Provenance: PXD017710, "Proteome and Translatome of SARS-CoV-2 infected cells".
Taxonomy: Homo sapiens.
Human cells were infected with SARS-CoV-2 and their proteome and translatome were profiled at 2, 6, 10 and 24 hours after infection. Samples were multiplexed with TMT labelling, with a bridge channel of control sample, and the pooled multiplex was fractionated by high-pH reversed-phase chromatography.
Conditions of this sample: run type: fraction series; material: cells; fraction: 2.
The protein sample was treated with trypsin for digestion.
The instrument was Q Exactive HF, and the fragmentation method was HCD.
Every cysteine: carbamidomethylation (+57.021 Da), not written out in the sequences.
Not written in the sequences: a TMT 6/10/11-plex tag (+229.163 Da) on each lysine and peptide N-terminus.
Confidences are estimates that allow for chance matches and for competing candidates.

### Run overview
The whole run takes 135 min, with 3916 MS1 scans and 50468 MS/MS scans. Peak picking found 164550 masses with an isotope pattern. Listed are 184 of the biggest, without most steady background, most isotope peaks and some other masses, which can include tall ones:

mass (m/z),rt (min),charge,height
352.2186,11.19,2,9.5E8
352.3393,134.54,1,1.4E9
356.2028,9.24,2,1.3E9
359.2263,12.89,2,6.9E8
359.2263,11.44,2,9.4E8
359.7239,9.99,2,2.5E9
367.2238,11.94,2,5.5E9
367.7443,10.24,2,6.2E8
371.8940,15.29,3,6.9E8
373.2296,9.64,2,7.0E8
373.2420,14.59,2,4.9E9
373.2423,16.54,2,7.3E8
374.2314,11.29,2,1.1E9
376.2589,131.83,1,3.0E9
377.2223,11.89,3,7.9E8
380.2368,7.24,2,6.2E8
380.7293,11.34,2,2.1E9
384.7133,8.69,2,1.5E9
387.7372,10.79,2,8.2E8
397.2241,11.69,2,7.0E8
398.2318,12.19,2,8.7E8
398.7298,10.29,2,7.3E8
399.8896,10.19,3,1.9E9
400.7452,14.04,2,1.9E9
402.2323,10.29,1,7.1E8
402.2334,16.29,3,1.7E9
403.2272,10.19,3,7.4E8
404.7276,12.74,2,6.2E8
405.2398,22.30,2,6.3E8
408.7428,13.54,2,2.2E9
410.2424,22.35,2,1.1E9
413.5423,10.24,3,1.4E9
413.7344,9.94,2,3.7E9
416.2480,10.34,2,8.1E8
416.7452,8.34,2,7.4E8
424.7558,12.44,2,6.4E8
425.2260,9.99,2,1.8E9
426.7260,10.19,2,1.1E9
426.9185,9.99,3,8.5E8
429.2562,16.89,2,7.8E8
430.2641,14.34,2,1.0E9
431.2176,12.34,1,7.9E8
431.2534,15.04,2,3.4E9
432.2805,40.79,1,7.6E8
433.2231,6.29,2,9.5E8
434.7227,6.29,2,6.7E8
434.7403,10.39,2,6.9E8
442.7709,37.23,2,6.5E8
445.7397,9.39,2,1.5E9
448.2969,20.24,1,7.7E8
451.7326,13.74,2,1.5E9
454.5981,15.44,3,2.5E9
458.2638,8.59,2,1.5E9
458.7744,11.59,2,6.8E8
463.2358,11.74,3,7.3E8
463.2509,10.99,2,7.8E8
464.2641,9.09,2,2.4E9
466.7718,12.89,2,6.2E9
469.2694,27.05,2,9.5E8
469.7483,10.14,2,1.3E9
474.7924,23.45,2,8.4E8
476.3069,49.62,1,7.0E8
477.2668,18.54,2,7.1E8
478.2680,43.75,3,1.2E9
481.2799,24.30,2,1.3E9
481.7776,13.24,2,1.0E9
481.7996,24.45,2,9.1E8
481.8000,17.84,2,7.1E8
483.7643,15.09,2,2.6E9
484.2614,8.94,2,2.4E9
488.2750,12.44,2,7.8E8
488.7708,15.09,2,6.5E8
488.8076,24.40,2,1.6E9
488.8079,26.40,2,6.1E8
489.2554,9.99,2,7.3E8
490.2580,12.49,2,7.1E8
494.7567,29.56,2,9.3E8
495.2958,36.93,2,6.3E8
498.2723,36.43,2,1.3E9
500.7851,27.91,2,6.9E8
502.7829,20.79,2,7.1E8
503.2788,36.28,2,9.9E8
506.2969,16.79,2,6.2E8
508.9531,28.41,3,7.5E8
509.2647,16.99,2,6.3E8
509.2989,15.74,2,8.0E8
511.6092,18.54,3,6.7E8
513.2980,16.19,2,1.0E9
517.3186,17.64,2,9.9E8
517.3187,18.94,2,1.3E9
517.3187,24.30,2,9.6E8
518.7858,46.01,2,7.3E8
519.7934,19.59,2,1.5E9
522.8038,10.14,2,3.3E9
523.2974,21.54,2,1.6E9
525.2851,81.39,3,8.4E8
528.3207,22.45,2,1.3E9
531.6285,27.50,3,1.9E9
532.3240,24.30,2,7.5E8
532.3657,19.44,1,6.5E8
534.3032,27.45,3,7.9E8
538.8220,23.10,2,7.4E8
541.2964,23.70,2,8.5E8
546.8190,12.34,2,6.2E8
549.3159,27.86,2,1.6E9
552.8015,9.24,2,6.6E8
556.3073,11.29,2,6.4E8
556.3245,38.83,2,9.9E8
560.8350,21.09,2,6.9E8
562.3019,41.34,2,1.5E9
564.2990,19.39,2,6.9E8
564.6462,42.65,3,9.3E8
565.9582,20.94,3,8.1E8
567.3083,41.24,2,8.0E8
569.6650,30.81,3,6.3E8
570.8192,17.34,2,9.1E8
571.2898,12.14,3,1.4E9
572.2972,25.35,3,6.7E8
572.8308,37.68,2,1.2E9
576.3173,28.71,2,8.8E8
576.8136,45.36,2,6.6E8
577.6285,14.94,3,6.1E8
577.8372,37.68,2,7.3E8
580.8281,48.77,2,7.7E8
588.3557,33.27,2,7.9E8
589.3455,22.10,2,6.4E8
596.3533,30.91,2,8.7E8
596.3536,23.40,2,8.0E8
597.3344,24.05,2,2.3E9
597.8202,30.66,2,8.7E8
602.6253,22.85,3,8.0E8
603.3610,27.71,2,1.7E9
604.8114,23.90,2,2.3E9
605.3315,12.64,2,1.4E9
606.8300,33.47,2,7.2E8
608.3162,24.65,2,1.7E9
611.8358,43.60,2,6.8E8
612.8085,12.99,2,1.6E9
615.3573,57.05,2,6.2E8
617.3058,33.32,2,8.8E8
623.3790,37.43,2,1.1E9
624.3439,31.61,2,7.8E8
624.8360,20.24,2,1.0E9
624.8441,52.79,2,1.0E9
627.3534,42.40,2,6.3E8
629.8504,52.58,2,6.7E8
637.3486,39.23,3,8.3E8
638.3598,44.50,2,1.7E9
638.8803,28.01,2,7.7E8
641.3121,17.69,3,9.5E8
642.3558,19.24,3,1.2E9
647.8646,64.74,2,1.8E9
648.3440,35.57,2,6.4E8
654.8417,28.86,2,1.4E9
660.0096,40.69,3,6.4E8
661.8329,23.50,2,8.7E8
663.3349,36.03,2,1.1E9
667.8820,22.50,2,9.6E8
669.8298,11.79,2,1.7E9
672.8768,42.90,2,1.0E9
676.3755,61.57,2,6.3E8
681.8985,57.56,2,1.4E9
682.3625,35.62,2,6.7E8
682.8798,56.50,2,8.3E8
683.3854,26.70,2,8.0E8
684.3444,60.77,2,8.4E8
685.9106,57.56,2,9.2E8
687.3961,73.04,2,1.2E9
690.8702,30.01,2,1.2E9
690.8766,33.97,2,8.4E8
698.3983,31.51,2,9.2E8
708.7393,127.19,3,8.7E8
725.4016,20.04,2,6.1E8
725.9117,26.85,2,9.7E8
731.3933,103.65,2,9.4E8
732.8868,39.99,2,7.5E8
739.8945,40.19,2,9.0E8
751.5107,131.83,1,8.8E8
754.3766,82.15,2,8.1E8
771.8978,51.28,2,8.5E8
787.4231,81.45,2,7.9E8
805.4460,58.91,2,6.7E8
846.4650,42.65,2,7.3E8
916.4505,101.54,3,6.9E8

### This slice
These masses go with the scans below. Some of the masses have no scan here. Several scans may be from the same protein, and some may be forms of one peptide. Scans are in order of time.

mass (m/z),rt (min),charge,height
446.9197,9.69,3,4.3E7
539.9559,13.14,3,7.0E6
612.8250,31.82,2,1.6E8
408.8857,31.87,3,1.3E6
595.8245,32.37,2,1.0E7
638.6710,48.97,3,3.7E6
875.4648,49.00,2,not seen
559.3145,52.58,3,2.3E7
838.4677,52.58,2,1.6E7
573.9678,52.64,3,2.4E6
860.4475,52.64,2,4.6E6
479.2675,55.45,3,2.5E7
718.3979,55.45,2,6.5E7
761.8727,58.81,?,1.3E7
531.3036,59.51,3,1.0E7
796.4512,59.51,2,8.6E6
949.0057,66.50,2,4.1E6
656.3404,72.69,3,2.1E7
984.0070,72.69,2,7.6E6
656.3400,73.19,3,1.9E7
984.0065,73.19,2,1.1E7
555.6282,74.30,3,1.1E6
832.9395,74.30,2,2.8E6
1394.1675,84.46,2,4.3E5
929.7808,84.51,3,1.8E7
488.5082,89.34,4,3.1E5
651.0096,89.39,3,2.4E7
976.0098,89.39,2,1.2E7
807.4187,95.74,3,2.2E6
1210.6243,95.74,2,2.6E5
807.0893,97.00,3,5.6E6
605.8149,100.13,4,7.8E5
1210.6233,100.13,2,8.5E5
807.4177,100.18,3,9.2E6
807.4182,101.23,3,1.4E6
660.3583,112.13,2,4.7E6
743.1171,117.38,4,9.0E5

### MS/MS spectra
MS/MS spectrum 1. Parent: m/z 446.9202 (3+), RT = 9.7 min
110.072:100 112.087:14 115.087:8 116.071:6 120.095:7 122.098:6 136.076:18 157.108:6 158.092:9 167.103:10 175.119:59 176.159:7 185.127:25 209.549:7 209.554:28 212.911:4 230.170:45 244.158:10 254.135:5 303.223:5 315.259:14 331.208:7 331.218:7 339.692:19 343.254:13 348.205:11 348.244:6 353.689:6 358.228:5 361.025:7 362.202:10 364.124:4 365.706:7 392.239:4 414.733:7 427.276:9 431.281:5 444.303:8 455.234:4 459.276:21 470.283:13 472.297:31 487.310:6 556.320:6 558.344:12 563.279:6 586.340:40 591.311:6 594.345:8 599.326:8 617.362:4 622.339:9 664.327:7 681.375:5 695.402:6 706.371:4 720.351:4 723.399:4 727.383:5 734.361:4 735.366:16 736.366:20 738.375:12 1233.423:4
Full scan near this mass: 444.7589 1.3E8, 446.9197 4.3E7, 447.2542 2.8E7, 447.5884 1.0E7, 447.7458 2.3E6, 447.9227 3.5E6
Proposed peptide: IENHEGVRR
Probability: 99%
Assigned peaks: 110.07 Imm-H, 112.09 Imm-R-NH3, 157.11 y1-H2O, 158.09 y1-NH3, 175.12 y1, 230.17 tag ion, 244.16 y4++, 315.26 a1, 331.22 y2, 343.25 b1, 353.69 b4-NH3++, 362.20 b4++, 444.30 a2, 455.23 b6++, 470.28 y4-NH3, 472.30 b2, 487.31 y4, 558.34 a3, 586.34 b3, 599.33 y5-NH3, 695.40 a4, 706.37 b4-NH3, 723.40 b4

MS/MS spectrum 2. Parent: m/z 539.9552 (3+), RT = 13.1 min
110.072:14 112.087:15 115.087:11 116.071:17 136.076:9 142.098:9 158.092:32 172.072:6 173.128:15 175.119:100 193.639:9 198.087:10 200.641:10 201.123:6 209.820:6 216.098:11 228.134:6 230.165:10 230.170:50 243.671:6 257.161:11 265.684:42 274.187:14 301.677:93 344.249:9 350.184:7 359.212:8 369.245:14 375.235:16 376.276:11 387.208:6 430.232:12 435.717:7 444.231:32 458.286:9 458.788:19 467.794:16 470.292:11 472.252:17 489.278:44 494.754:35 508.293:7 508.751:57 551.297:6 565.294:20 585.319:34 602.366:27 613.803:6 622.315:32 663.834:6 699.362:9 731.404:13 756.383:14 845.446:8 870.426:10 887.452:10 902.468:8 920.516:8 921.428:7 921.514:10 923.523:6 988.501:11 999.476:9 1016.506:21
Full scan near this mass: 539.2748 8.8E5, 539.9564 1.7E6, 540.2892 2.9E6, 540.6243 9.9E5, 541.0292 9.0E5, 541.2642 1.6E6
Proposed peptide: RTDNGNELNTVR
Probability: 99%
Assigned peaks: 112.09 Imm-R-NH3, 158.09 y1-NH3, 172.07 internal NG, 173.13 internal TV-CO, 175.12 y1, 193.64 b1++, 198.09 internal NT-H2O, 201.12 internal TV, 216.10 internal NT, 228.13 internal LN, 230.17 tag ion, 257.16 y2-NH3, 274.19 y2, 301.68 b3++, 350.18 b4-NH3++, 375.24 y3, 387.21 b5++, 435.72 b6-NH3++, 444.23 b6++, 470.29 b2-NH3, 472.25 y4-NH3, 489.28 y4, 508.75 b7++, 565.29 b8++, 585.32 b3-NH3, 602.37 y5, 613.80 b9-NH3++, 622.32 b9++, 663.83 b10-H2O++, 699.36 b4-NH3, 731.40 y6, 756.38 b5-NH3, 845.45 y7, 870.43 b6-NH3, 887.45 b6, 902.47 y8, 999.48 b7-NH3

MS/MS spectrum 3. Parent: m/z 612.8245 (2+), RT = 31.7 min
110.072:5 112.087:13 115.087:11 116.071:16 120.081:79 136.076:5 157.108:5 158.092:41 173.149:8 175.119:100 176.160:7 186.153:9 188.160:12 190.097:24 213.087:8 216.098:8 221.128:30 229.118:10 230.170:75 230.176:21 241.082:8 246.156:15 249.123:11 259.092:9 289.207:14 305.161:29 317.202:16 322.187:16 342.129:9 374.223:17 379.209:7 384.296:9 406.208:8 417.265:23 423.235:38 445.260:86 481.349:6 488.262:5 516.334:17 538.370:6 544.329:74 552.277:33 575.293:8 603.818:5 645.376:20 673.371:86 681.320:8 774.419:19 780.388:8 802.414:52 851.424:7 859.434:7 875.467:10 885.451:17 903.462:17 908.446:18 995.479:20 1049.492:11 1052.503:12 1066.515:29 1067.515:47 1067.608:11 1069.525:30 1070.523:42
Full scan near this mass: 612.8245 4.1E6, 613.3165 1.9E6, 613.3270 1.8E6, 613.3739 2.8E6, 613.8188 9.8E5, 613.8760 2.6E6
Proposed peptide: SGAVEETFR
Probability: 99%
Assigned peaks: 112.09 Imm-R-NH3, 120.08 Imm-F, 157.11 y1-H2O, 158.09 y1-NH3, 175.12 y1, 221.13 internal TF-CO, 229.12 internal VE, 230.17 tag ion, 241.08 internal EE-H2O, 249.12 internal TF, 259.09 internal EE, 289.21 a1, 305.16 y2-NH3, 317.20 b1, 322.19 y2, 374.22 b2, 406.21 y3-NH3, 417.27 a3, 423.24 y3, 445.26 b3, 516.33 a4, 544.33 b4, 552.28 y4, 603.82 precursor-H2O++, 645.38 a5, 673.37 b5, 681.32 y5, 774.42 a6, 780.39 y6, 802.41 b6, 851.42 y7, 875.47 a7, 885.45 b7-H2O, 903.46 b7, 908.45 y8

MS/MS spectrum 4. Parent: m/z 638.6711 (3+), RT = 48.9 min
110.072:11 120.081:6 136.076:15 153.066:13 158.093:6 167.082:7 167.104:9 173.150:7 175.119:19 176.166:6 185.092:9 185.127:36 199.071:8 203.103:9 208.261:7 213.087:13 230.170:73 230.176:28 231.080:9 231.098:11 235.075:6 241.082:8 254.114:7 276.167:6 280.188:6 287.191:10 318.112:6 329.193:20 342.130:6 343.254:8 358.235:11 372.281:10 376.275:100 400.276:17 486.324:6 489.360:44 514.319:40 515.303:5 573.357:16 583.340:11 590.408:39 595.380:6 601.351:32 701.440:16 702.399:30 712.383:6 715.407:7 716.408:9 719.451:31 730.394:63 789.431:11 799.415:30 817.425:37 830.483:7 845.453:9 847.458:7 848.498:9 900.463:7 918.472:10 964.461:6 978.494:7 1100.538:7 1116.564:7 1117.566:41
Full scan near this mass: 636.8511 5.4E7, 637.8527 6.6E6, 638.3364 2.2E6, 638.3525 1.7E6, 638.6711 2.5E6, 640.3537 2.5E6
Proposed peptide: GLNSESM[Oxidation]TEETLK picked at isotope +1
Probability: 99%
Assigned peaks: 203.10 internal TE-CO, 213.09 internal TE-H2O, 230.17 tag ion, 231.10 internal TE, 235.08 internal SM[Oxidation], 287.19 b1, 372.28 a2, 376.28 y1, 400.28 b2, 486.32 a3, 489.36 y2, 514.32 b3, 573.36 a4, 583.34 b4-H2O, 590.41 y3, 601.35 b4, 701.44 y4-H2O, 702.40 a5, 712.38 b5-H2O, 719.45 y4, 730.39 b5, 789.43 a6, 799.42 b6-H2O, 817.43 b6, 830.48 y5-H2O, 848.50 y5, 900.46 b7-CH4SO, 964.46 b7

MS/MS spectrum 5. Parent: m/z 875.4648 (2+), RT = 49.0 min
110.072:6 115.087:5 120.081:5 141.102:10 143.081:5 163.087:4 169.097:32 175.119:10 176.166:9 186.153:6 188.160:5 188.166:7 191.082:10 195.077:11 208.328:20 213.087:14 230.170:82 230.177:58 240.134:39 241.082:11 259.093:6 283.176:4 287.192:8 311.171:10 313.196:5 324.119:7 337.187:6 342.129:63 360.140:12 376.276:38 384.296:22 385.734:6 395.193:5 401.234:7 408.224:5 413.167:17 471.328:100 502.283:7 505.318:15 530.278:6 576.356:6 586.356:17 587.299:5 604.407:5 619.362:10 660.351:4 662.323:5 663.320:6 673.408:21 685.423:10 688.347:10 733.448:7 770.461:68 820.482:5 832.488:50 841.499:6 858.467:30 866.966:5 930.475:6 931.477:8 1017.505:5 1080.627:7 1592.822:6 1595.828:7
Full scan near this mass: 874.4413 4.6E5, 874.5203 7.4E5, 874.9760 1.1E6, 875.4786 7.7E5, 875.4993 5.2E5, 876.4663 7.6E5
Proposed peptide: GNEGTLESINEK picked at isotope +1
Probability: 30%
Competing matches: GNEGTLESIN[Deamidated]EK [25%]
The extra dalton could be deamidation or an isotope peak.
Assigned peaks for the first candidate: 230.17 tag ion, 287.19 b1, 376.28 y1, 401.23 b2, 502.28 a3, 505.32 y2, 530.28 b3, 587.30 b4, 619.36 y3, 660.35 a5, 688.35 b5, 930.48 b7, 931.48 b7 isotope, 1017.51 b8

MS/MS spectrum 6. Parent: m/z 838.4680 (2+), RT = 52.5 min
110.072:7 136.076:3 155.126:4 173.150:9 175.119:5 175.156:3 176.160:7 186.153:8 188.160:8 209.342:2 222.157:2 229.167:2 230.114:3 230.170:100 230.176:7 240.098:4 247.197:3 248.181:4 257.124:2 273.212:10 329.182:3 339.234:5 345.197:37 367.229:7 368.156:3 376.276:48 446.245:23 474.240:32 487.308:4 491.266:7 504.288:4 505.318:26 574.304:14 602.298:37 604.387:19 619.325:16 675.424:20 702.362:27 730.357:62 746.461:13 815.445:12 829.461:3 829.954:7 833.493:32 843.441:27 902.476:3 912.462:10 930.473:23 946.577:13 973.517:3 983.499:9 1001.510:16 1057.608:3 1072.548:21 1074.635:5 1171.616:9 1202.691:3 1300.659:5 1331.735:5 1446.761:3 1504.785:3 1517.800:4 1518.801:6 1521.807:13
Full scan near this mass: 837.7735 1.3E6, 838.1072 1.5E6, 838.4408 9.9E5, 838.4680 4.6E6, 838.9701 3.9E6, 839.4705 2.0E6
Proposed peptide: DEQQISAAVEK
Probability: 99%
Assigned peaks: 230.11 internal SAA, 230.17 tag ion, 257.12 internal QQ, 329.18 internal QIS, 345.20 b1, 376.28 y1, 446.25 a2, 474.24 b2, 487.31 y2-H2O, 505.32 y2, 574.30 a3, 602.30 b3, 604.39 y3, 675.42 y4, 702.36 a4, 730.36 b4, 746.46 y5, 815.45 a5, 829.46 precursor-H2O++, 829.95 precursor-NH3++, 833.49 y6, 843.44 b5, 902.48 a6, 912.46 b6-H2O, 930.47 b6, 946.58 y7, 973.52 a7, 983.50 b7-H2O, 1001.51 b7, 1057.61 y8-NH3, 1072.55 b8, 1074.64 y8, 1171.62 b9, 1202.69 y9, 1300.66 b10, 1331.74 y10

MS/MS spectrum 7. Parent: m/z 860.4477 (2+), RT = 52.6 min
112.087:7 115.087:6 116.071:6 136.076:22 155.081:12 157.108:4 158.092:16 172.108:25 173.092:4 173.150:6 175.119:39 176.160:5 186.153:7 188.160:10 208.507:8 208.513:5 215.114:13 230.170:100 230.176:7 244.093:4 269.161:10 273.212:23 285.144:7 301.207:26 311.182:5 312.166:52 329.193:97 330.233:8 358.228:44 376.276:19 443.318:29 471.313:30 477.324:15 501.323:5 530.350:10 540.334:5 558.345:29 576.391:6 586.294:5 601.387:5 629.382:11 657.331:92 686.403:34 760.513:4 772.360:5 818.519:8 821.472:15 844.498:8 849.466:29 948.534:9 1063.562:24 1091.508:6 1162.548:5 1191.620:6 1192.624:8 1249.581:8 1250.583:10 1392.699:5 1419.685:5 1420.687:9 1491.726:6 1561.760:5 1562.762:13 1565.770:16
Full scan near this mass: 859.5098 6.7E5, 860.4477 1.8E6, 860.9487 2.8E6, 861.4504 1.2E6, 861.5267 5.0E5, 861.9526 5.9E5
Proposed peptide: AGLSAGYVDAGAEPGR
Probability: 99%
Assigned peaks: 112.09 Imm-R-NH3, 136.08 Imm-Y, 155.08 internal PG, 157.11 y1-H2O, 158.09 y1-NH3, 175.12 y1, 215.11 y2-NH3, 230.17 tag ion, 244.09 internal DAG, 273.21 a1, 301.21 b1, 311.18 y3-H2O, 312.17 y3-NH3, 329.19 y3, 330.23 a2, 358.23 b2, 443.32 a3, 471.31 b3, 530.35 a4, 540.33 b4-H2O, 558.35 b4, 586.29 y6, 601.39 a5, 629.38 b5, 657.33 y7, 686.40 b6, 772.36 y8, 821.47 a7, 849.47 b7, 948.53 b8, 1063.56 b9, 1091.51 y11, 1162.55 y12, 1191.62 b11, 1192.62 b11 isotope, 1249.58 y13, 1250.58 y13 isotope, 1419.69 y15, 1420.69 y15 isotope

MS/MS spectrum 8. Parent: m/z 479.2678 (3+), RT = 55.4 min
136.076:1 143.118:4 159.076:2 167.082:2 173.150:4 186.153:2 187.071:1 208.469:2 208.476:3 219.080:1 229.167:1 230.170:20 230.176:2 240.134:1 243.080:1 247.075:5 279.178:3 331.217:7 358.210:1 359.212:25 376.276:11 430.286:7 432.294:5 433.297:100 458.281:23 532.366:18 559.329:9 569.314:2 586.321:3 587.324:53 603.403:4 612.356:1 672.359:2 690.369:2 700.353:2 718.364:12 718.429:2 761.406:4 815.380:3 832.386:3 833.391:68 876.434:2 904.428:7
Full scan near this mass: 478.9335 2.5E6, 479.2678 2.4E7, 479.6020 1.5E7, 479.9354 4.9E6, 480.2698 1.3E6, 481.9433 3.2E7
Proposed peptide: EVEMDAVGK
Probability: 99%
Assigned peaks: 159.08 internal DA-CO, 187.07 internal DA, 219.08 internal MD-CO, 230.17 tag ion, 247.08 internal MD, 331.22 a1, 359.21 b1, 376.28 y1, 430.29 a2, 433.30 y2, 458.28 b2, 532.37 y3, 559.33 a3, 569.31 b3-H2O, 587.32 b3, 603.40 y4, 690.37 a4, 700.35 b4-H2O, 718.36 b4, 718.43 y5, 815.38 b5-H2O, 833.39 b5, 876.43 a6, 904.43 b6

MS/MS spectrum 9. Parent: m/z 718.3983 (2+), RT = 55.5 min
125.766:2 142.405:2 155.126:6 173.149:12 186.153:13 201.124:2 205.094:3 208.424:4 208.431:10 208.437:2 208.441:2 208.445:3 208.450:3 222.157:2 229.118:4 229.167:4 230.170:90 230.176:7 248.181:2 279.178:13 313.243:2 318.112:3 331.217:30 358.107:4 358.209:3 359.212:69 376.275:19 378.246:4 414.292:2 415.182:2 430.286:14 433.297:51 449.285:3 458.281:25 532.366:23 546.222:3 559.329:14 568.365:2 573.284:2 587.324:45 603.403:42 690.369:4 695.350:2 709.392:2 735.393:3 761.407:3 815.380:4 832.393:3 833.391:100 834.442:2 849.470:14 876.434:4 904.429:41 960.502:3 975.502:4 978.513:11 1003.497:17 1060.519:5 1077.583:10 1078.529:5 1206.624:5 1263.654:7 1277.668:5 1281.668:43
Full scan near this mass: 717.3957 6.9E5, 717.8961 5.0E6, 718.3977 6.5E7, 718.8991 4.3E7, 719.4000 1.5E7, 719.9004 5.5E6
Same neutral mass as scan 8, in a different charge state and at about the same time. The peaks in common include that scan's b2, b3, b5, b6, y1, y2, y3 and y4.
Proposed peptide: EVEMDAVGK
Probability: 99%
Assigned peaks: 201.12 internal VE-CO, 229.12 internal VE, 230.17 tag ion, 318.11 internal MDA, 331.22 a1, 359.21 b1, 376.28 y1, 430.29 a2, 433.30 y2, 458.28 b2, 532.37 y3, 559.33 a3, 587.32 b3, 603.40 y4, 709.39 precursor-H2O++, 815.38 b5-H2O, 833.39 b5, 849.47 y6, 876.43 a6, 904.43 b6, 960.50 y7-H2O, 975.50 a7, 978.51 y7, 1003.50 b7, 1060.52 b8, 1077.58 y8

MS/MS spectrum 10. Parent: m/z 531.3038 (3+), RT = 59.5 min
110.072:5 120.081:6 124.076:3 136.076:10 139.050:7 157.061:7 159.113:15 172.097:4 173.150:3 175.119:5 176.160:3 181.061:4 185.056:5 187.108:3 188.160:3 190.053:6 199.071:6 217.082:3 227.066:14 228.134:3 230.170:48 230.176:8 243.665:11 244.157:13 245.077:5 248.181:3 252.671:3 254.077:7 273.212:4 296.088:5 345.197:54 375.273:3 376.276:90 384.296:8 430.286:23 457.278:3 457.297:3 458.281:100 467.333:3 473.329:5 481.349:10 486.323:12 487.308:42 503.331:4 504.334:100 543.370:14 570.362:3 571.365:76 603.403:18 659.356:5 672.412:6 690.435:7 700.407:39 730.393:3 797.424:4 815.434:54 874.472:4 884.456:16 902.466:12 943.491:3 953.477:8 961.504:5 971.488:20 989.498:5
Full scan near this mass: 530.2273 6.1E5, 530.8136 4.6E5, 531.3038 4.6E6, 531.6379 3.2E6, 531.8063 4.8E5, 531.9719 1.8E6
Proposed peptide: DLIEDSSVQK
Probability: 99%
Assigned peaks: 159.11 internal SV-CO, 187.11 internal SV, 217.08 internal ED-CO, 227.07 internal ED-H2O, 228.13 internal VQ, 230.17 tag ion, 244.16 y2-NH3++, 245.08 internal ED, 252.67 y2++, 345.20 b1, 376.28 y1, 430.29 a2, 458.28 b2, 486.32 y2-H2O, 487.31 y2-NH3, 504.33 y2, 543.37 a3, 571.37 b3, 603.40 y3, 672.41 a4, 690.44 y4, 700.41 b4, 797.42 b5-H2O, 815.43 b5, 874.47 a6, 884.46 b6-H2O, 902.47 b6, 961.50 a7, 971.49 b7-H2O, 989.50 b7

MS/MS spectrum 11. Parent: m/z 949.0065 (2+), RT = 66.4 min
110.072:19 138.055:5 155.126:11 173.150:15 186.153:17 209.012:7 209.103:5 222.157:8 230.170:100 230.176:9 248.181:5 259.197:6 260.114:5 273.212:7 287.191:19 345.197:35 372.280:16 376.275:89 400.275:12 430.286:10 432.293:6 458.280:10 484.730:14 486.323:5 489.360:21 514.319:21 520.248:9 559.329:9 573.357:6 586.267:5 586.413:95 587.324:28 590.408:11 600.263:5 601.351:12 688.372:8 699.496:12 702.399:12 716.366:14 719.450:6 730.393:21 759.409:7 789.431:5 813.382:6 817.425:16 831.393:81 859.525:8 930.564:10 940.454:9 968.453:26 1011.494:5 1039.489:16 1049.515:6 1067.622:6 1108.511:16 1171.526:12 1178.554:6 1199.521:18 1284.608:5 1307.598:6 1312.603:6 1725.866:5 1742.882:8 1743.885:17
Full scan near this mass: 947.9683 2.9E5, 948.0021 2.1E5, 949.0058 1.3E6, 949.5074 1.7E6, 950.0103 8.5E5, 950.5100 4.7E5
Proposed peptide: GLNSESMTEETLK
Probability: 99%
Assigned peaks: 230.17 tag ion, 259.20 a1, 287.19 b1, 372.28 a2, 376.28 y1, 400.28 b2, 486.32 a3, 489.36 y2, 514.32 b3, 573.36 a4, 590.41 y3, 601.35 b4, 702.40 a5, 719.45 y4, 730.39 b5, 789.43 a6, 817.43 b6, 1049.52 b8, 1178.55 b9, 1307.60 b10

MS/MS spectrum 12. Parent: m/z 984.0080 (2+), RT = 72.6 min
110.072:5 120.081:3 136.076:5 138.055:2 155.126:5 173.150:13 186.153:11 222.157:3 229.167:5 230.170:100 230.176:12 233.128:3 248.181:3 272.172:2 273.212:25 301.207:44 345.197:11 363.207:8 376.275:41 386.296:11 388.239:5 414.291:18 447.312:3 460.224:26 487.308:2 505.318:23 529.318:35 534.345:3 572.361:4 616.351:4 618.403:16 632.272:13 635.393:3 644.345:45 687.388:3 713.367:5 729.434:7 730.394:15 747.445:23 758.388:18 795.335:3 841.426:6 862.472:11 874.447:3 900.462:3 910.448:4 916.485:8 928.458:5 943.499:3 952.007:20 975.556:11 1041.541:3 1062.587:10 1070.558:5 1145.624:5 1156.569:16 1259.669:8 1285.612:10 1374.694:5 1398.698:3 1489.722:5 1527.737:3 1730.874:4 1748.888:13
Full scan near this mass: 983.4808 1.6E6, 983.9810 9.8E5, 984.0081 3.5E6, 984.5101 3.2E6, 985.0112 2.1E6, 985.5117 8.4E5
Proposed peptide: AIDDNM[Oxidation]SLDEIEK
Probability: 99%
Assigned peaks: 230.17 tag ion, 273.21 a1, 301.21 b1, 376.28 y1, 386.30 a2, 414.29 b2, 487.31 y2-H2O, 505.32 y2, 529.32 b3, 616.35 a4, 618.40 y3, 644.35 b4, 729.43 y4-H2O, 730.39 a5, 747.45 y4, 758.39 b5, 841.43 b6-CH4SO, 862.47 y5, 928.46 b7-CH4SO, 952.01 precursor-CH4SO++, 975.56 y6, 1041.54 b8-CH4SO, 1062.59 y7, 1145.62 y8-CH4SO, 1156.57 b9-CH4SO, 1259.67 y9-CH4SO, 1285.61 b10-CH4SO, 1374.69 y10-CH4SO, 1398.70 b11-CH4SO, 1489.72 y11-CH4SO, 1527.74 b12-CH4SO

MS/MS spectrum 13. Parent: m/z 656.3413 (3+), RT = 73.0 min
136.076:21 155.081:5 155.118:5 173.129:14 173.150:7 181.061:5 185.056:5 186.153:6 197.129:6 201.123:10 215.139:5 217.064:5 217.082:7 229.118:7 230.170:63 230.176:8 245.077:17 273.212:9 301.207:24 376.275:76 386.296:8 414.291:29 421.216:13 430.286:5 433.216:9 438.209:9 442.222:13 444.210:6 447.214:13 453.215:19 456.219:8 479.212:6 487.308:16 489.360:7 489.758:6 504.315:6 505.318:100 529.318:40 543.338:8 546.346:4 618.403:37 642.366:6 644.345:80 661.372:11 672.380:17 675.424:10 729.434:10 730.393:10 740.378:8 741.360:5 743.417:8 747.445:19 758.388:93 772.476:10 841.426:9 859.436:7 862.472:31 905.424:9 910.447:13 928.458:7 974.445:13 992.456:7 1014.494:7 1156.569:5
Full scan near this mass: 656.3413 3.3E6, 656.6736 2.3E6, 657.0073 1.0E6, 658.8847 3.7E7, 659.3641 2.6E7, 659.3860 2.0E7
Same neutral mass as scan 12, at another charge and at about the same time. The peaks in common include that scan's b3, b4, b5, y1, y2, y3, y4 and y5.
Proposed peptide: AIDDNM[Oxidation]SLDEIEK
Probability: 99%
Assigned peaks: 173.13 internal SL-CO, 201.12 internal SL, 217.08 internal DE-CO, 229.12 internal ID, 230.17 tag ion, 245.08 internal DE, 273.21 a1, 301.21 b1, 376.28 y1, 386.30 a2, 414.29 b2, 487.31 y2-H2O, 505.32 y2, 529.32 b3, 618.40 y3, 644.35 b4, 729.43 y4-H2O, 730.39 a5, 740.38 b5-H2O, 741.36 b5-NH3, 747.45 y4, 758.39 b5, 841.43 b6-CH4SO, 862.47 y5, 905.42 b6, 928.46 b7-CH4SO, 974.45 b7-H2O, 992.46 b7, 1156.57 b9-CH4SO

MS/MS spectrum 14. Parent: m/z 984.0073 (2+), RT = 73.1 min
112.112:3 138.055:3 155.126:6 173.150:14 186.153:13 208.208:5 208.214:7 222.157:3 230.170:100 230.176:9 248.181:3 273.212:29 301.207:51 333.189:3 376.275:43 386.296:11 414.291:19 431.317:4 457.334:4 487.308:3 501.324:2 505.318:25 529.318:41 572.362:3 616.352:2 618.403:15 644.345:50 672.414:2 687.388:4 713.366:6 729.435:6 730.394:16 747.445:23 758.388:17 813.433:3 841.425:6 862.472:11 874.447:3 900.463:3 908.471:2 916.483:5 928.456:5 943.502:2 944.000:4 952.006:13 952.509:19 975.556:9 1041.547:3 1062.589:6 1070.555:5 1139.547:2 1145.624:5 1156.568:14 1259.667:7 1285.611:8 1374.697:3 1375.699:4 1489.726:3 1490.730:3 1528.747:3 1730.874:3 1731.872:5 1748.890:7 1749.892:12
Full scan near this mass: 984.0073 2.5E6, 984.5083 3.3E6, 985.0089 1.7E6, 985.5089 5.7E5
Same precursor as scan 12 and at about the same time. Shared peaks include scan 12's b5, y1, y2, y3, y4, y5, y6 and y7.
Proposed peptide: AIDDNM[Oxidation]SLDEIEK
Probability: 99%
Assigned peaks: 230.17 tag ion, 273.21 a1, 301.21 b1, 376.28 y1, 386.30 a2, 414.29 b2, 487.31 y2-H2O, 501.32 a3, 505.32 y2, 529.32 b3, 616.35 a4, 618.40 y3, 644.35 b4, 729.44 y4-H2O, 730.39 a5, 747.45 y4, 758.39 b5, 841.43 b6-CH4SO, 862.47 y5, 928.46 b7-CH4SO, 952.01 precursor-CH4SO++, 952.51 precursor-CH4SO++ isotope, 975.56 y6, 1041.55 b8-CH4SO, 1062.59 y7, 1145.62 y8-CH4SO, 1156.57 b9-CH4SO, 1259.67 y9-CH4SO, 1285.61 b10-CH4SO, 1374.70 y10-CH4SO, 1375.70 y10-CH4SO isotope, 1489.73 y11-CH4SO, 1490.73 y11-CH4SO isotope

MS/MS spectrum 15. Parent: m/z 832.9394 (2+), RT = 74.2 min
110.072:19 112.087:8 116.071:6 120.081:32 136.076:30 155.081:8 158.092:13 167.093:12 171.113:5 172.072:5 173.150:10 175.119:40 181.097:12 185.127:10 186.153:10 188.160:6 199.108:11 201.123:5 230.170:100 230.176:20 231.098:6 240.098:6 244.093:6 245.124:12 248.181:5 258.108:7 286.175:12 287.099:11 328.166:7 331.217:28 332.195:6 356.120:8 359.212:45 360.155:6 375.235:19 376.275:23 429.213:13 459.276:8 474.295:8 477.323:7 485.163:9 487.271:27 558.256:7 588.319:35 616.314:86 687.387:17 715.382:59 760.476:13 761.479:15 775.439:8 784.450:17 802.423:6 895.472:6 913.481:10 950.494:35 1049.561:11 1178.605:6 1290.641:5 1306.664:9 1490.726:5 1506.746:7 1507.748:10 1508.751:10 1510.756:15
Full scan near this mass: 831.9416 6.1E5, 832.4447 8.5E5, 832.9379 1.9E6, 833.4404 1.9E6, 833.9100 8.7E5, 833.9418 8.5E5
Proposed peptide: EQEVPTFTELSR
Probability: 99%
Assigned peaks: 112.09 Imm-R-NH3, 120.08 Imm-F, 158.09 y1-NH3, 171.11 internal PT-CO, 175.12 y1, 181.10 internal PT-H2O, 199.11 internal PT, 201.12 internal LS, 230.17 tag ion, 231.10 internal TE, 240.10 internal QE-H2O, 245.12 y2-NH3, 258.11 internal QE, 331.22 a1, 359.21 b1, 375.24 y3, 459.28 a2, 487.27 b2, 588.32 a3, 616.31 b3, 687.39 a4, 715.38 b4, 895.47 b6-H2O, 913.48 b6, 950.49 y8, 1049.56 y9, 1178.61 y10, 1290.64 b9, 1306.66 y11

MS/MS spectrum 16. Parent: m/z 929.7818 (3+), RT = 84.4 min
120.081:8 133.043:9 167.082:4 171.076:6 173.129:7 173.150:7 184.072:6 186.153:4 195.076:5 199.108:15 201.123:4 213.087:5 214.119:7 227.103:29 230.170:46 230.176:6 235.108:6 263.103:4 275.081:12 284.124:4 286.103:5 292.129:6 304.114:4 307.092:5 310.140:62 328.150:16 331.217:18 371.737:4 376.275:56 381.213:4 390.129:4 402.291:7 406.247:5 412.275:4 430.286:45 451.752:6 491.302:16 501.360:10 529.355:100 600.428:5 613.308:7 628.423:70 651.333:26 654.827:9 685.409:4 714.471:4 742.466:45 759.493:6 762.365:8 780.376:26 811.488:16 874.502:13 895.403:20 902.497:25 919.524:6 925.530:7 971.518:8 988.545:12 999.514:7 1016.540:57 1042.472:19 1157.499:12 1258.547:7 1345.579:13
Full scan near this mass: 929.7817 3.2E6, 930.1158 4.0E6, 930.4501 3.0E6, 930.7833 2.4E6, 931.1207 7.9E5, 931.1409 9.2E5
Proposed peptide: TVVVNCNPETVSTDFDECDK
Probability: 99%
Assigned peaks: 120.08 Imm-F, 133.04 Imm-C(cam), 173.13 internal TV-CO, 199.11 internal PE-CO, 201.12 internal TV, 214.12 internal VN, 227.10 internal PE, 230.17 tag ion, 235.11 internal DF-CO, 263.10 internal DF, 275.08 internal NC, 286.10 internal STD-H2O, 304.11 internal STD, 310.14 internal PET-H2O, 328.15 internal PET, 331.22 b1, 376.28 y1, 402.29 a2, 412.28 b2-H2O, 430.29 b2, 491.30 y2, 501.36 a3, 529.36 b3, 600.43 a4, 628.42 b4, 651.33 y3, 714.47 a5, 742.47 b5, 762.37 y4-H2O, 780.38 y4, 874.50 a6, 895.40 y5, 902.50 b6, 988.55 a7, 999.51 b7-NH3, 1016.54 b7, 1042.47 y6, 1157.50 y7, 1258.55 y8, 1345.58 y9

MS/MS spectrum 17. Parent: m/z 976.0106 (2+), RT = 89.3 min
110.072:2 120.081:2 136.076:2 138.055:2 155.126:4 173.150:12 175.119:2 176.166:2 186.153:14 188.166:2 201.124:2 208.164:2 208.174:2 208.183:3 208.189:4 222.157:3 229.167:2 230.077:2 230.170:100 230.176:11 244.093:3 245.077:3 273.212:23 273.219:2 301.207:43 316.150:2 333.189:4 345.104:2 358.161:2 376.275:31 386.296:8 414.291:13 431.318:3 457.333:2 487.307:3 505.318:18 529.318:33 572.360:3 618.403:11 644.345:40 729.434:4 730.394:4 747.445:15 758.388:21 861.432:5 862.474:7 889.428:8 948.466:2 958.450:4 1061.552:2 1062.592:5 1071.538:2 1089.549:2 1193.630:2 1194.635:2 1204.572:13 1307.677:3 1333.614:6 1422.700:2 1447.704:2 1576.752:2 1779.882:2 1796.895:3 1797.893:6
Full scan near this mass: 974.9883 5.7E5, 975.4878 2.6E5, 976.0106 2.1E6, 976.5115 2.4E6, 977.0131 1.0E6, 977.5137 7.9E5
Relative to scan 14, this peptide measures about 15.99 Da lighter. The peaks in common include scan 14's b4, b5, y1, y2, y3, y4, y5 and y7.
Proposed peptide: AIDDNMSLDEIEK
Probability: 99%
Assigned peaks: 201.12 internal SL, 230.08 internal DN, 230.17 tag ion, 245.08 internal DE, 273.21 a1, 301.21 b1, 316.15 internal SLD, 345.10 internal DDN, 358.16 internal LDE, 376.28 y1, 386.30 a2, 414.29 b2, 487.31 y2-H2O, 505.32 y2, 529.32 b3, 618.40 y3, 644.35 b4, 729.43 y4-H2O, 730.39 a5, 747.45 y4, 758.39 b5, 861.43 a6, 862.47 y5, 889.43 b6, 958.45 b7-H2O, 1061.55 a8, 1062.59 y7, 1071.54 b8-H2O, 1089.55 b8, 1193.63 y8, 1194.64 y8 isotope, 1204.57 b9, 1307.68 y9, 1333.61 b10, 1422.70 y10

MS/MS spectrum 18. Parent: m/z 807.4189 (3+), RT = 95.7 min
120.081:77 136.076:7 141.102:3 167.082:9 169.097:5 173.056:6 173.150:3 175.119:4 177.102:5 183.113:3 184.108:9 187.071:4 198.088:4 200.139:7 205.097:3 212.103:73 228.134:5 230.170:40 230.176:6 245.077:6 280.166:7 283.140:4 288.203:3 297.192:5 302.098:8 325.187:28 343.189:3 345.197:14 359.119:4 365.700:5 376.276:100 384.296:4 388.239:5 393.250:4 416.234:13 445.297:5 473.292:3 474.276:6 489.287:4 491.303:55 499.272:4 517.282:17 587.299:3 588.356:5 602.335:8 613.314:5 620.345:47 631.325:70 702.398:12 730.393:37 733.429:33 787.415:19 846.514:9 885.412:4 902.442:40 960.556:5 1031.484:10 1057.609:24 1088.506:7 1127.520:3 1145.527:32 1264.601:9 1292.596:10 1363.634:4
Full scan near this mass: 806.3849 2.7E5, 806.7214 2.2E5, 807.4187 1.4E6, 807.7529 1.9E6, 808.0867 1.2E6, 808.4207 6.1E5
Proposed peptide: DATNVGDEGGFAPNILEN[Deamidated]K
Probability: 99%
Assigned peaks: 120.08 Imm-F, 141.10 internal AP-CO, 169.10 internal AP, 173.06 internal GD, 177.10 internal GF-CO, 184.11 internal PN-CO, 187.07 internal EG, 200.14 internal NI-CO, 205.10 internal GF, 212.10 internal PN, 228.13 internal NI, 230.17 tag ion, 245.08 internal DE, 283.14 internal APN, 302.10 internal GDE, 325.19 internal PNI, 345.20 b1, 359.12 internal GDEG, 376.28 y1, 388.24 a2, 416.23 b2, 473.29 y2-H2O, 474.28 y2-NH3, 489.29 a3, 491.30 y2, 499.27 b3-H2O, 517.28 b3, 602.34 y3-H2O, 613.31 b4-H2O, 620.35 y3, 631.33 b4, 702.40 a5, 730.39 b5, 733.43 y4, 787.42 b6, 846.51 y5, 885.41 b7-NH3, 902.44 b7, 960.56 y6, 1031.48 b8, 1057.61 y7, 1088.51 b9, 1127.52 b10-H2O, 1145.53 b10, 1264.60 a11, 1292.60 b11, 1363.63 b12

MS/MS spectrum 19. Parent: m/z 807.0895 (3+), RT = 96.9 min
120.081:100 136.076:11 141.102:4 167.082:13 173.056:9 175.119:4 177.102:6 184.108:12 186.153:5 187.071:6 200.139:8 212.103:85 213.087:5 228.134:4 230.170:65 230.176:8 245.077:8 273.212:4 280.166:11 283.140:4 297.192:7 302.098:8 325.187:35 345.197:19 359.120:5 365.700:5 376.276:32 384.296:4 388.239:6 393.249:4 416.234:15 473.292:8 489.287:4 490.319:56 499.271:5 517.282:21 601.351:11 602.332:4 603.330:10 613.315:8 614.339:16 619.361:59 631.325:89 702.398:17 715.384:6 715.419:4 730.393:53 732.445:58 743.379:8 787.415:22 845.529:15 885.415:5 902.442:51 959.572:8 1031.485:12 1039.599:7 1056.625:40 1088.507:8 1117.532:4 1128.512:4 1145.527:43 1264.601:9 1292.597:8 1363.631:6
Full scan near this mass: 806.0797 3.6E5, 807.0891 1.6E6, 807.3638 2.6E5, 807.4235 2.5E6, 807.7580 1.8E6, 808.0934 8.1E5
Against scan 18, this peptide measures about 0.99 Da lighter. Recurring here: that scan's b6, b7, b8, b9, b10, b11, b12 and y1. Shifted by that mass: scan 18's y2 to 490.32, y3 to 619.36, y4 to 732.45, y5 to 845.53, y6 to 959.57.
Proposed peptide: DATNVGDEGGFAPNILENK
Probability: 99%
Assigned peaks: 120.08 Imm-F, 173.06 internal GD, 184.11 internal PN-CO, 187.07 internal EG, 200.14 internal NI-CO, 212.10 internal PN, 228.13 internal NI, 230.17 tag ion, 245.08 internal DE, 283.14 internal APN, 302.10 internal GDE, 325.19 internal PNI, 345.20 b1, 359.12 internal GDEG, 376.28 y1, 388.24 a2, 416.23 b2, 473.29 y2-NH3, 489.29 a3, 490.32 y2, 499.27 b3-H2O, 517.28 b3, 601.35 y3-H2O, 602.33 y3-NH3, 603.33 a4, 613.32 b4-H2O, 619.36 y3, 631.33 b4, 702.40 a5, 715.42 y4-NH3, 730.39 b5, 732.45 y4, 787.42 b6, 845.53 y5, 885.42 b7-NH3, 902.44 b7, 959.57 y6, 1031.49 b8, 1039.60 y7-NH3, 1056.63 y7, 1088.51 b9, 1117.53 a10, 1145.53 b10, 1264.60 a11, 1292.60 b11, 1363.63 b12

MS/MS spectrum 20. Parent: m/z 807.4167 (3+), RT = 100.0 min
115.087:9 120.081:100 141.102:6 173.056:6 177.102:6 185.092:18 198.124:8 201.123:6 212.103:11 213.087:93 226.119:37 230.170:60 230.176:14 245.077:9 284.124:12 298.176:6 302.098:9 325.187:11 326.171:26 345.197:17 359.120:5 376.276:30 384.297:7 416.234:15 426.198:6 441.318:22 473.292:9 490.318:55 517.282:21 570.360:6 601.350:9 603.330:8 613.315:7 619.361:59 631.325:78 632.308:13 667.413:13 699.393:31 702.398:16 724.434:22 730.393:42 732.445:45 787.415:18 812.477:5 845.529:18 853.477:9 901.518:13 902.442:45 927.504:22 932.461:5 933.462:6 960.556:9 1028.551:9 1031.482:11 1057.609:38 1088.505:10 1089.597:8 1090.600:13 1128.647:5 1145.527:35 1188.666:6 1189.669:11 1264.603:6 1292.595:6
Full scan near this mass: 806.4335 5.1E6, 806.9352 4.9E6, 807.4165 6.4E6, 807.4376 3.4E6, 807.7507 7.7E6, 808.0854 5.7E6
Same precursor as scan 18, but 4 min later. A modification may sit on another residue here, which would move the fragments between the two sites. Shared peaks include that scan's b7, b8, b9, b10, b11, y1, y6 and y7.
Proposed peptide: DATNVGDEGGFAPN[Deamidated]ILENK
Probability: 99%
Assigned peaks: 120.08 Imm-F, 173.06 internal GD, 185.09 internal PN[Deamidated]-CO, 213.09 internal PN[Deamidated], 230.17 tag ion, 245.08 internal DE, 284.12 internal APN[Deamidated], 302.10 internal GDE, 326.17 internal PN[Deamidated]I, 345.20 b1, 359.12 internal GDEG, 376.28 y1, 416.23 b2, 473.29 y2-NH3, 490.32 y2, 517.28 b3, 601.35 y3-H2O, 603.33 a4, 613.32 b4-H2O, 619.36 y3, 631.33 b4, 702.40 a5, 730.39 b5, 732.45 y4, 787.42 b6, 845.53 y5, 902.44 b7, 960.56 y6, 1031.48 b8, 1057.61 y7, 1088.51 b9, 1128.65 y8, 1145.53 b10, 1264.60 a11, 1292.60 b11

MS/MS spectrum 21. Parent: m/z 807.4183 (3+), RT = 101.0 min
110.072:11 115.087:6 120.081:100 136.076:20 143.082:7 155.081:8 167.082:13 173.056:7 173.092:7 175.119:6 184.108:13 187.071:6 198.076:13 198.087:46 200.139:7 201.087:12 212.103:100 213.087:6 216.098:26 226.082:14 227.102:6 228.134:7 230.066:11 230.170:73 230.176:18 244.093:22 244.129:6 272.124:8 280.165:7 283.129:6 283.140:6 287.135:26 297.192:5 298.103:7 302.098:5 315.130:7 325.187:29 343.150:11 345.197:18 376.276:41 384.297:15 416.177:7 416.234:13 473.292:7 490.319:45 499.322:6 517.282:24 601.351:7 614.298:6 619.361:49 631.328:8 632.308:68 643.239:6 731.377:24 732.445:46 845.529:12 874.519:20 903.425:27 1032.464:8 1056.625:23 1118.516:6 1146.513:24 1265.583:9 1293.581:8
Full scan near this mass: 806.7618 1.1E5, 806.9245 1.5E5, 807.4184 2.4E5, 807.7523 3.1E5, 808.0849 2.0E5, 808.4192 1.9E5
The same precursor as scan 18, but 5 min later. A modification may sit on another residue here, which would move the fragments between the two sites. The peaks in common include that scan's b1, b2, b3 and y1.
Proposed peptide: DATN[Deamidated]VGDEGGFAPNILENK
Probability: 99%
Assigned peaks: 120.08 Imm-F, 155.08 internal AT-H2O, 173.06 internal GD, 173.09 internal AT, 184.11 internal PN-CO, 187.07 internal EG, 200.14 internal NI-CO, 212.10 internal PN, 216.10 internal EN-CO, 226.08 internal EN-H2O, 228.13 internal NI, 230.17 tag ion, 244.09 internal EN, 272.12 internal N[Deamidated]VG, 283.14 internal APN, 302.10 internal GDE, 325.19 internal PNI, 345.20 b1, 376.28 y1, 416.23 b2, 473.29 y2-NH3, 490.32 y2, 517.28 b3, 601.35 y3-H2O, 614.30 b4-H2O, 619.36 y3, 632.31 b4, 731.38 b5, 732.45 y4, 845.53 y5, 903.43 b7, 1032.46 b8, 1056.63 y7, 1118.52 a10, 1146.51 b10, 1265.58 a11, 1293.58 b11

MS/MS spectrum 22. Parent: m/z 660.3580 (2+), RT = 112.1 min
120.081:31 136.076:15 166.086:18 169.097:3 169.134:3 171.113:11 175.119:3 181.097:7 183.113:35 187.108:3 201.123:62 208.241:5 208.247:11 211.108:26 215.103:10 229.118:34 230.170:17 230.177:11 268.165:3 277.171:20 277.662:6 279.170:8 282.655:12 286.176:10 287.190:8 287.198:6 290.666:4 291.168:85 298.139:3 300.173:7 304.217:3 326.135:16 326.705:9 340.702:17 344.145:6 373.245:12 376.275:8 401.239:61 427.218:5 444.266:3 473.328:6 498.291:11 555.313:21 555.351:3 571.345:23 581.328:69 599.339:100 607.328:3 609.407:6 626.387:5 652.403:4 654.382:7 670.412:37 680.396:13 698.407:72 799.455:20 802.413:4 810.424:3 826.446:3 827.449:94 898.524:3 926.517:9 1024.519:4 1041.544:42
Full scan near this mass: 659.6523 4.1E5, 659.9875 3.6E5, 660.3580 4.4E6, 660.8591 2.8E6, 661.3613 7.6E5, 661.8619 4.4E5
Proposed peptide: GNPTVEVDLF
Probability: 99%
Assigned peaks: 120.08 Imm-F, 166.09 y1, 183.11 internal TV-H2O, 187.11 internal VD-CO, 201.12 internal TV, 211.11 internal VE-H2O, 215.10 internal VD, 229.12 internal VE, 230.17 tag ion, 279.17 y2, 287.19 b1, 326.14 internal EVD-H2O, 344.15 internal EVD, 373.25 a2, 401.24 b2, 427.22 internal PTVE, 498.29 b3, 571.35 a4, 581.33 b4-H2O, 599.34 b4, 670.41 a5, 680.40 b5-H2O, 698.41 b5, 799.46 a6, 810.42 b6-NH3, 827.45 b6, 898.52 a7, 926.52 b7, 1024.52 b8-NH3, 1041.54 b8

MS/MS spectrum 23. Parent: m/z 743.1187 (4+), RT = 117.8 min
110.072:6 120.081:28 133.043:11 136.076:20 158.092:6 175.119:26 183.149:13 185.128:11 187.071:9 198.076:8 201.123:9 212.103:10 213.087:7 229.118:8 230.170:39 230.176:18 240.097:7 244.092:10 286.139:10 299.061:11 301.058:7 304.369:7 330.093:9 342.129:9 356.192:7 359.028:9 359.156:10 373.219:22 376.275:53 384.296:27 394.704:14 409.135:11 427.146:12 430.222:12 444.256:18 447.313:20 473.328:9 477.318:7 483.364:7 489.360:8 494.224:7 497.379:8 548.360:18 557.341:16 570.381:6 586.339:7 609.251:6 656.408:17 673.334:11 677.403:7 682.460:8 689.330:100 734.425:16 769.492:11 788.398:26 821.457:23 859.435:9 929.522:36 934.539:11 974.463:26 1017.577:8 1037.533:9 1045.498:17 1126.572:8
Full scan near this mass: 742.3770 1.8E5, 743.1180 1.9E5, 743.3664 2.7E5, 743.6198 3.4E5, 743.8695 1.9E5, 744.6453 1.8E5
Proposed peptide: AEGSDVAN[Deamidated]AVLDGADCIM[Oxidation]LSGETAK
Probability: 99%
Assigned peaks: 133.04 Imm-C(cam), 230.17 tag ion, 244.09 internal DGA, 286.14 internal DVA, 359.16 internal GSDV, 376.28 y1, 447.31 y2, 548.36 y3, 677.40 y4, 689.33 b5, 734.43 y5, 788.40 b6, 821.46 y6, 859.44 b7, 934.54 y7, 974.46 b8, 1017.58 y8-CH4SO, 1045.50 b9

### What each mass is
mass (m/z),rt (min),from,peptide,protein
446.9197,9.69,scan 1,IENHEGVRR,PKM
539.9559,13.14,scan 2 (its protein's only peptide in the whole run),RTDNGNELNTVR,FABP2 (rests on one peptide)
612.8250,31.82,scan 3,SGAVEETFR,HSDL2
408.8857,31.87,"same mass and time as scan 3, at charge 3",SGAVEETFR,HSDL2
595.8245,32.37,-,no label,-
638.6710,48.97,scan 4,GLNSESM[Oxidation]TEETLK picked at isotope +1,CPS1
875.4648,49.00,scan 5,GNEGTLESINEK picked at isotope +1 (only a guess),"KIN, if the peptide is right"
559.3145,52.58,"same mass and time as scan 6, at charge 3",DEQQISAAVEK,HSDL2
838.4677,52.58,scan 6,DEQQISAAVEK,HSDL2
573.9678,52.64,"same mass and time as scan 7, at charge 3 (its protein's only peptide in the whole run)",AGLSAGYVDAGAEPGR,LPCAT4 (rests on one peptide)
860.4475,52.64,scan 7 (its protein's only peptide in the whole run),AGLSAGYVDAGAEPGR,LPCAT4 (rests on one peptide)
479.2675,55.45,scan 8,EVEMDAVGK,CPS1
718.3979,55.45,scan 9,EVEMDAVGK,CPS1
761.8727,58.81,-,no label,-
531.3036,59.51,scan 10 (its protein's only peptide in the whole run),DLIEDSSVQK,LARP4 (rests on one peptide)
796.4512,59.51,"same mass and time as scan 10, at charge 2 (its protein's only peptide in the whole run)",DLIEDSSVQK,LARP4 (rests on one peptide)
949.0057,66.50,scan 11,GLNSESMTEETLK,CPS1
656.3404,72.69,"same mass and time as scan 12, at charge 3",AIDDNM[Oxidation]SLDEIEK,CPS1
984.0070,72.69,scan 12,AIDDNM[Oxidation]SLDEIEK,CPS1
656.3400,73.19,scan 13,AIDDNM[Oxidation]SLDEIEK,CPS1
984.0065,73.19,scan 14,AIDDNM[Oxidation]SLDEIEK,CPS1
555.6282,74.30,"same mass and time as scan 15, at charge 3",EQEVPTFTELSR,KIN
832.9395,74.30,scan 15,EQEVPTFTELSR,KIN
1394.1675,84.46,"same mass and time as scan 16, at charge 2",TVVVNCNPETVSTDFDECDK,CPS1
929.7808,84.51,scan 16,TVVVNCNPETVSTDFDECDK,CPS1
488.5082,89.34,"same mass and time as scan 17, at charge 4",AIDDNMSLDEIEK,CPS1
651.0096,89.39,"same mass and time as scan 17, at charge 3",AIDDNMSLDEIEK,CPS1
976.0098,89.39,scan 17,AIDDNMSLDEIEK,CPS1
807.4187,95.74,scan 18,DATNVGDEGGFAPNILEN[Deamidated]K,ENO1
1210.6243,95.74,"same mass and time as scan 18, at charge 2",DATNVGDEGGFAPNILEN[Deamidated]K,ENO1
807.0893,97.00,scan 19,DATNVGDEGGFAPNILENK,ENO1
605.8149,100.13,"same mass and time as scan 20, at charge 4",DATNVGDEGGFAPN[Deamidated]ILENK,ENO1
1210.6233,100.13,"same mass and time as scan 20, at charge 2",DATNVGDEGGFAPN[Deamidated]ILENK,ENO1
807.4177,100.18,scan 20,DATNVGDEGGFAPN[Deamidated]ILENK,ENO1
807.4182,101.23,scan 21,DATN[Deamidated]VGDEGGFAPNILENK,ENO1
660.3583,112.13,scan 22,GNPTVEVDLF,ENO1
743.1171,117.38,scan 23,AEGSDVAN[Deamidated]AVLDGADCIM[Oxidation]LSGETAK,PKM

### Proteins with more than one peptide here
- Scans 1 and 23: 2 peptides of Pyruvate kinase PKM (PKM, P14618). These scans cover residues 271-279 and 343-367 of its 531 residues.
- Scans 3 and 6: 2 peptides of Hydroxysteroid dehydrogenase-like protein 2 (HSDL2, Q6YN16). These scans cover residues 77-87 and 307-315 of its 418 residues.
- Scans 4, 8, 9, 11, 12, 13, 14, 16 and 17: 4 peptides of Carbamoyl-phosphate synthase [ammonia], mitochondrial (CPS1, P31327). These scans cover residues 857-869, 893-905, 1010-1029 and 1175-1183 of its 1500 residues.
- Scans 18, 19, 20, 21 and 22: 2 peptides of Alpha-enolase (ENO1, P06733). These scans cover residues 16-25 and 203-221 of its 434 residues.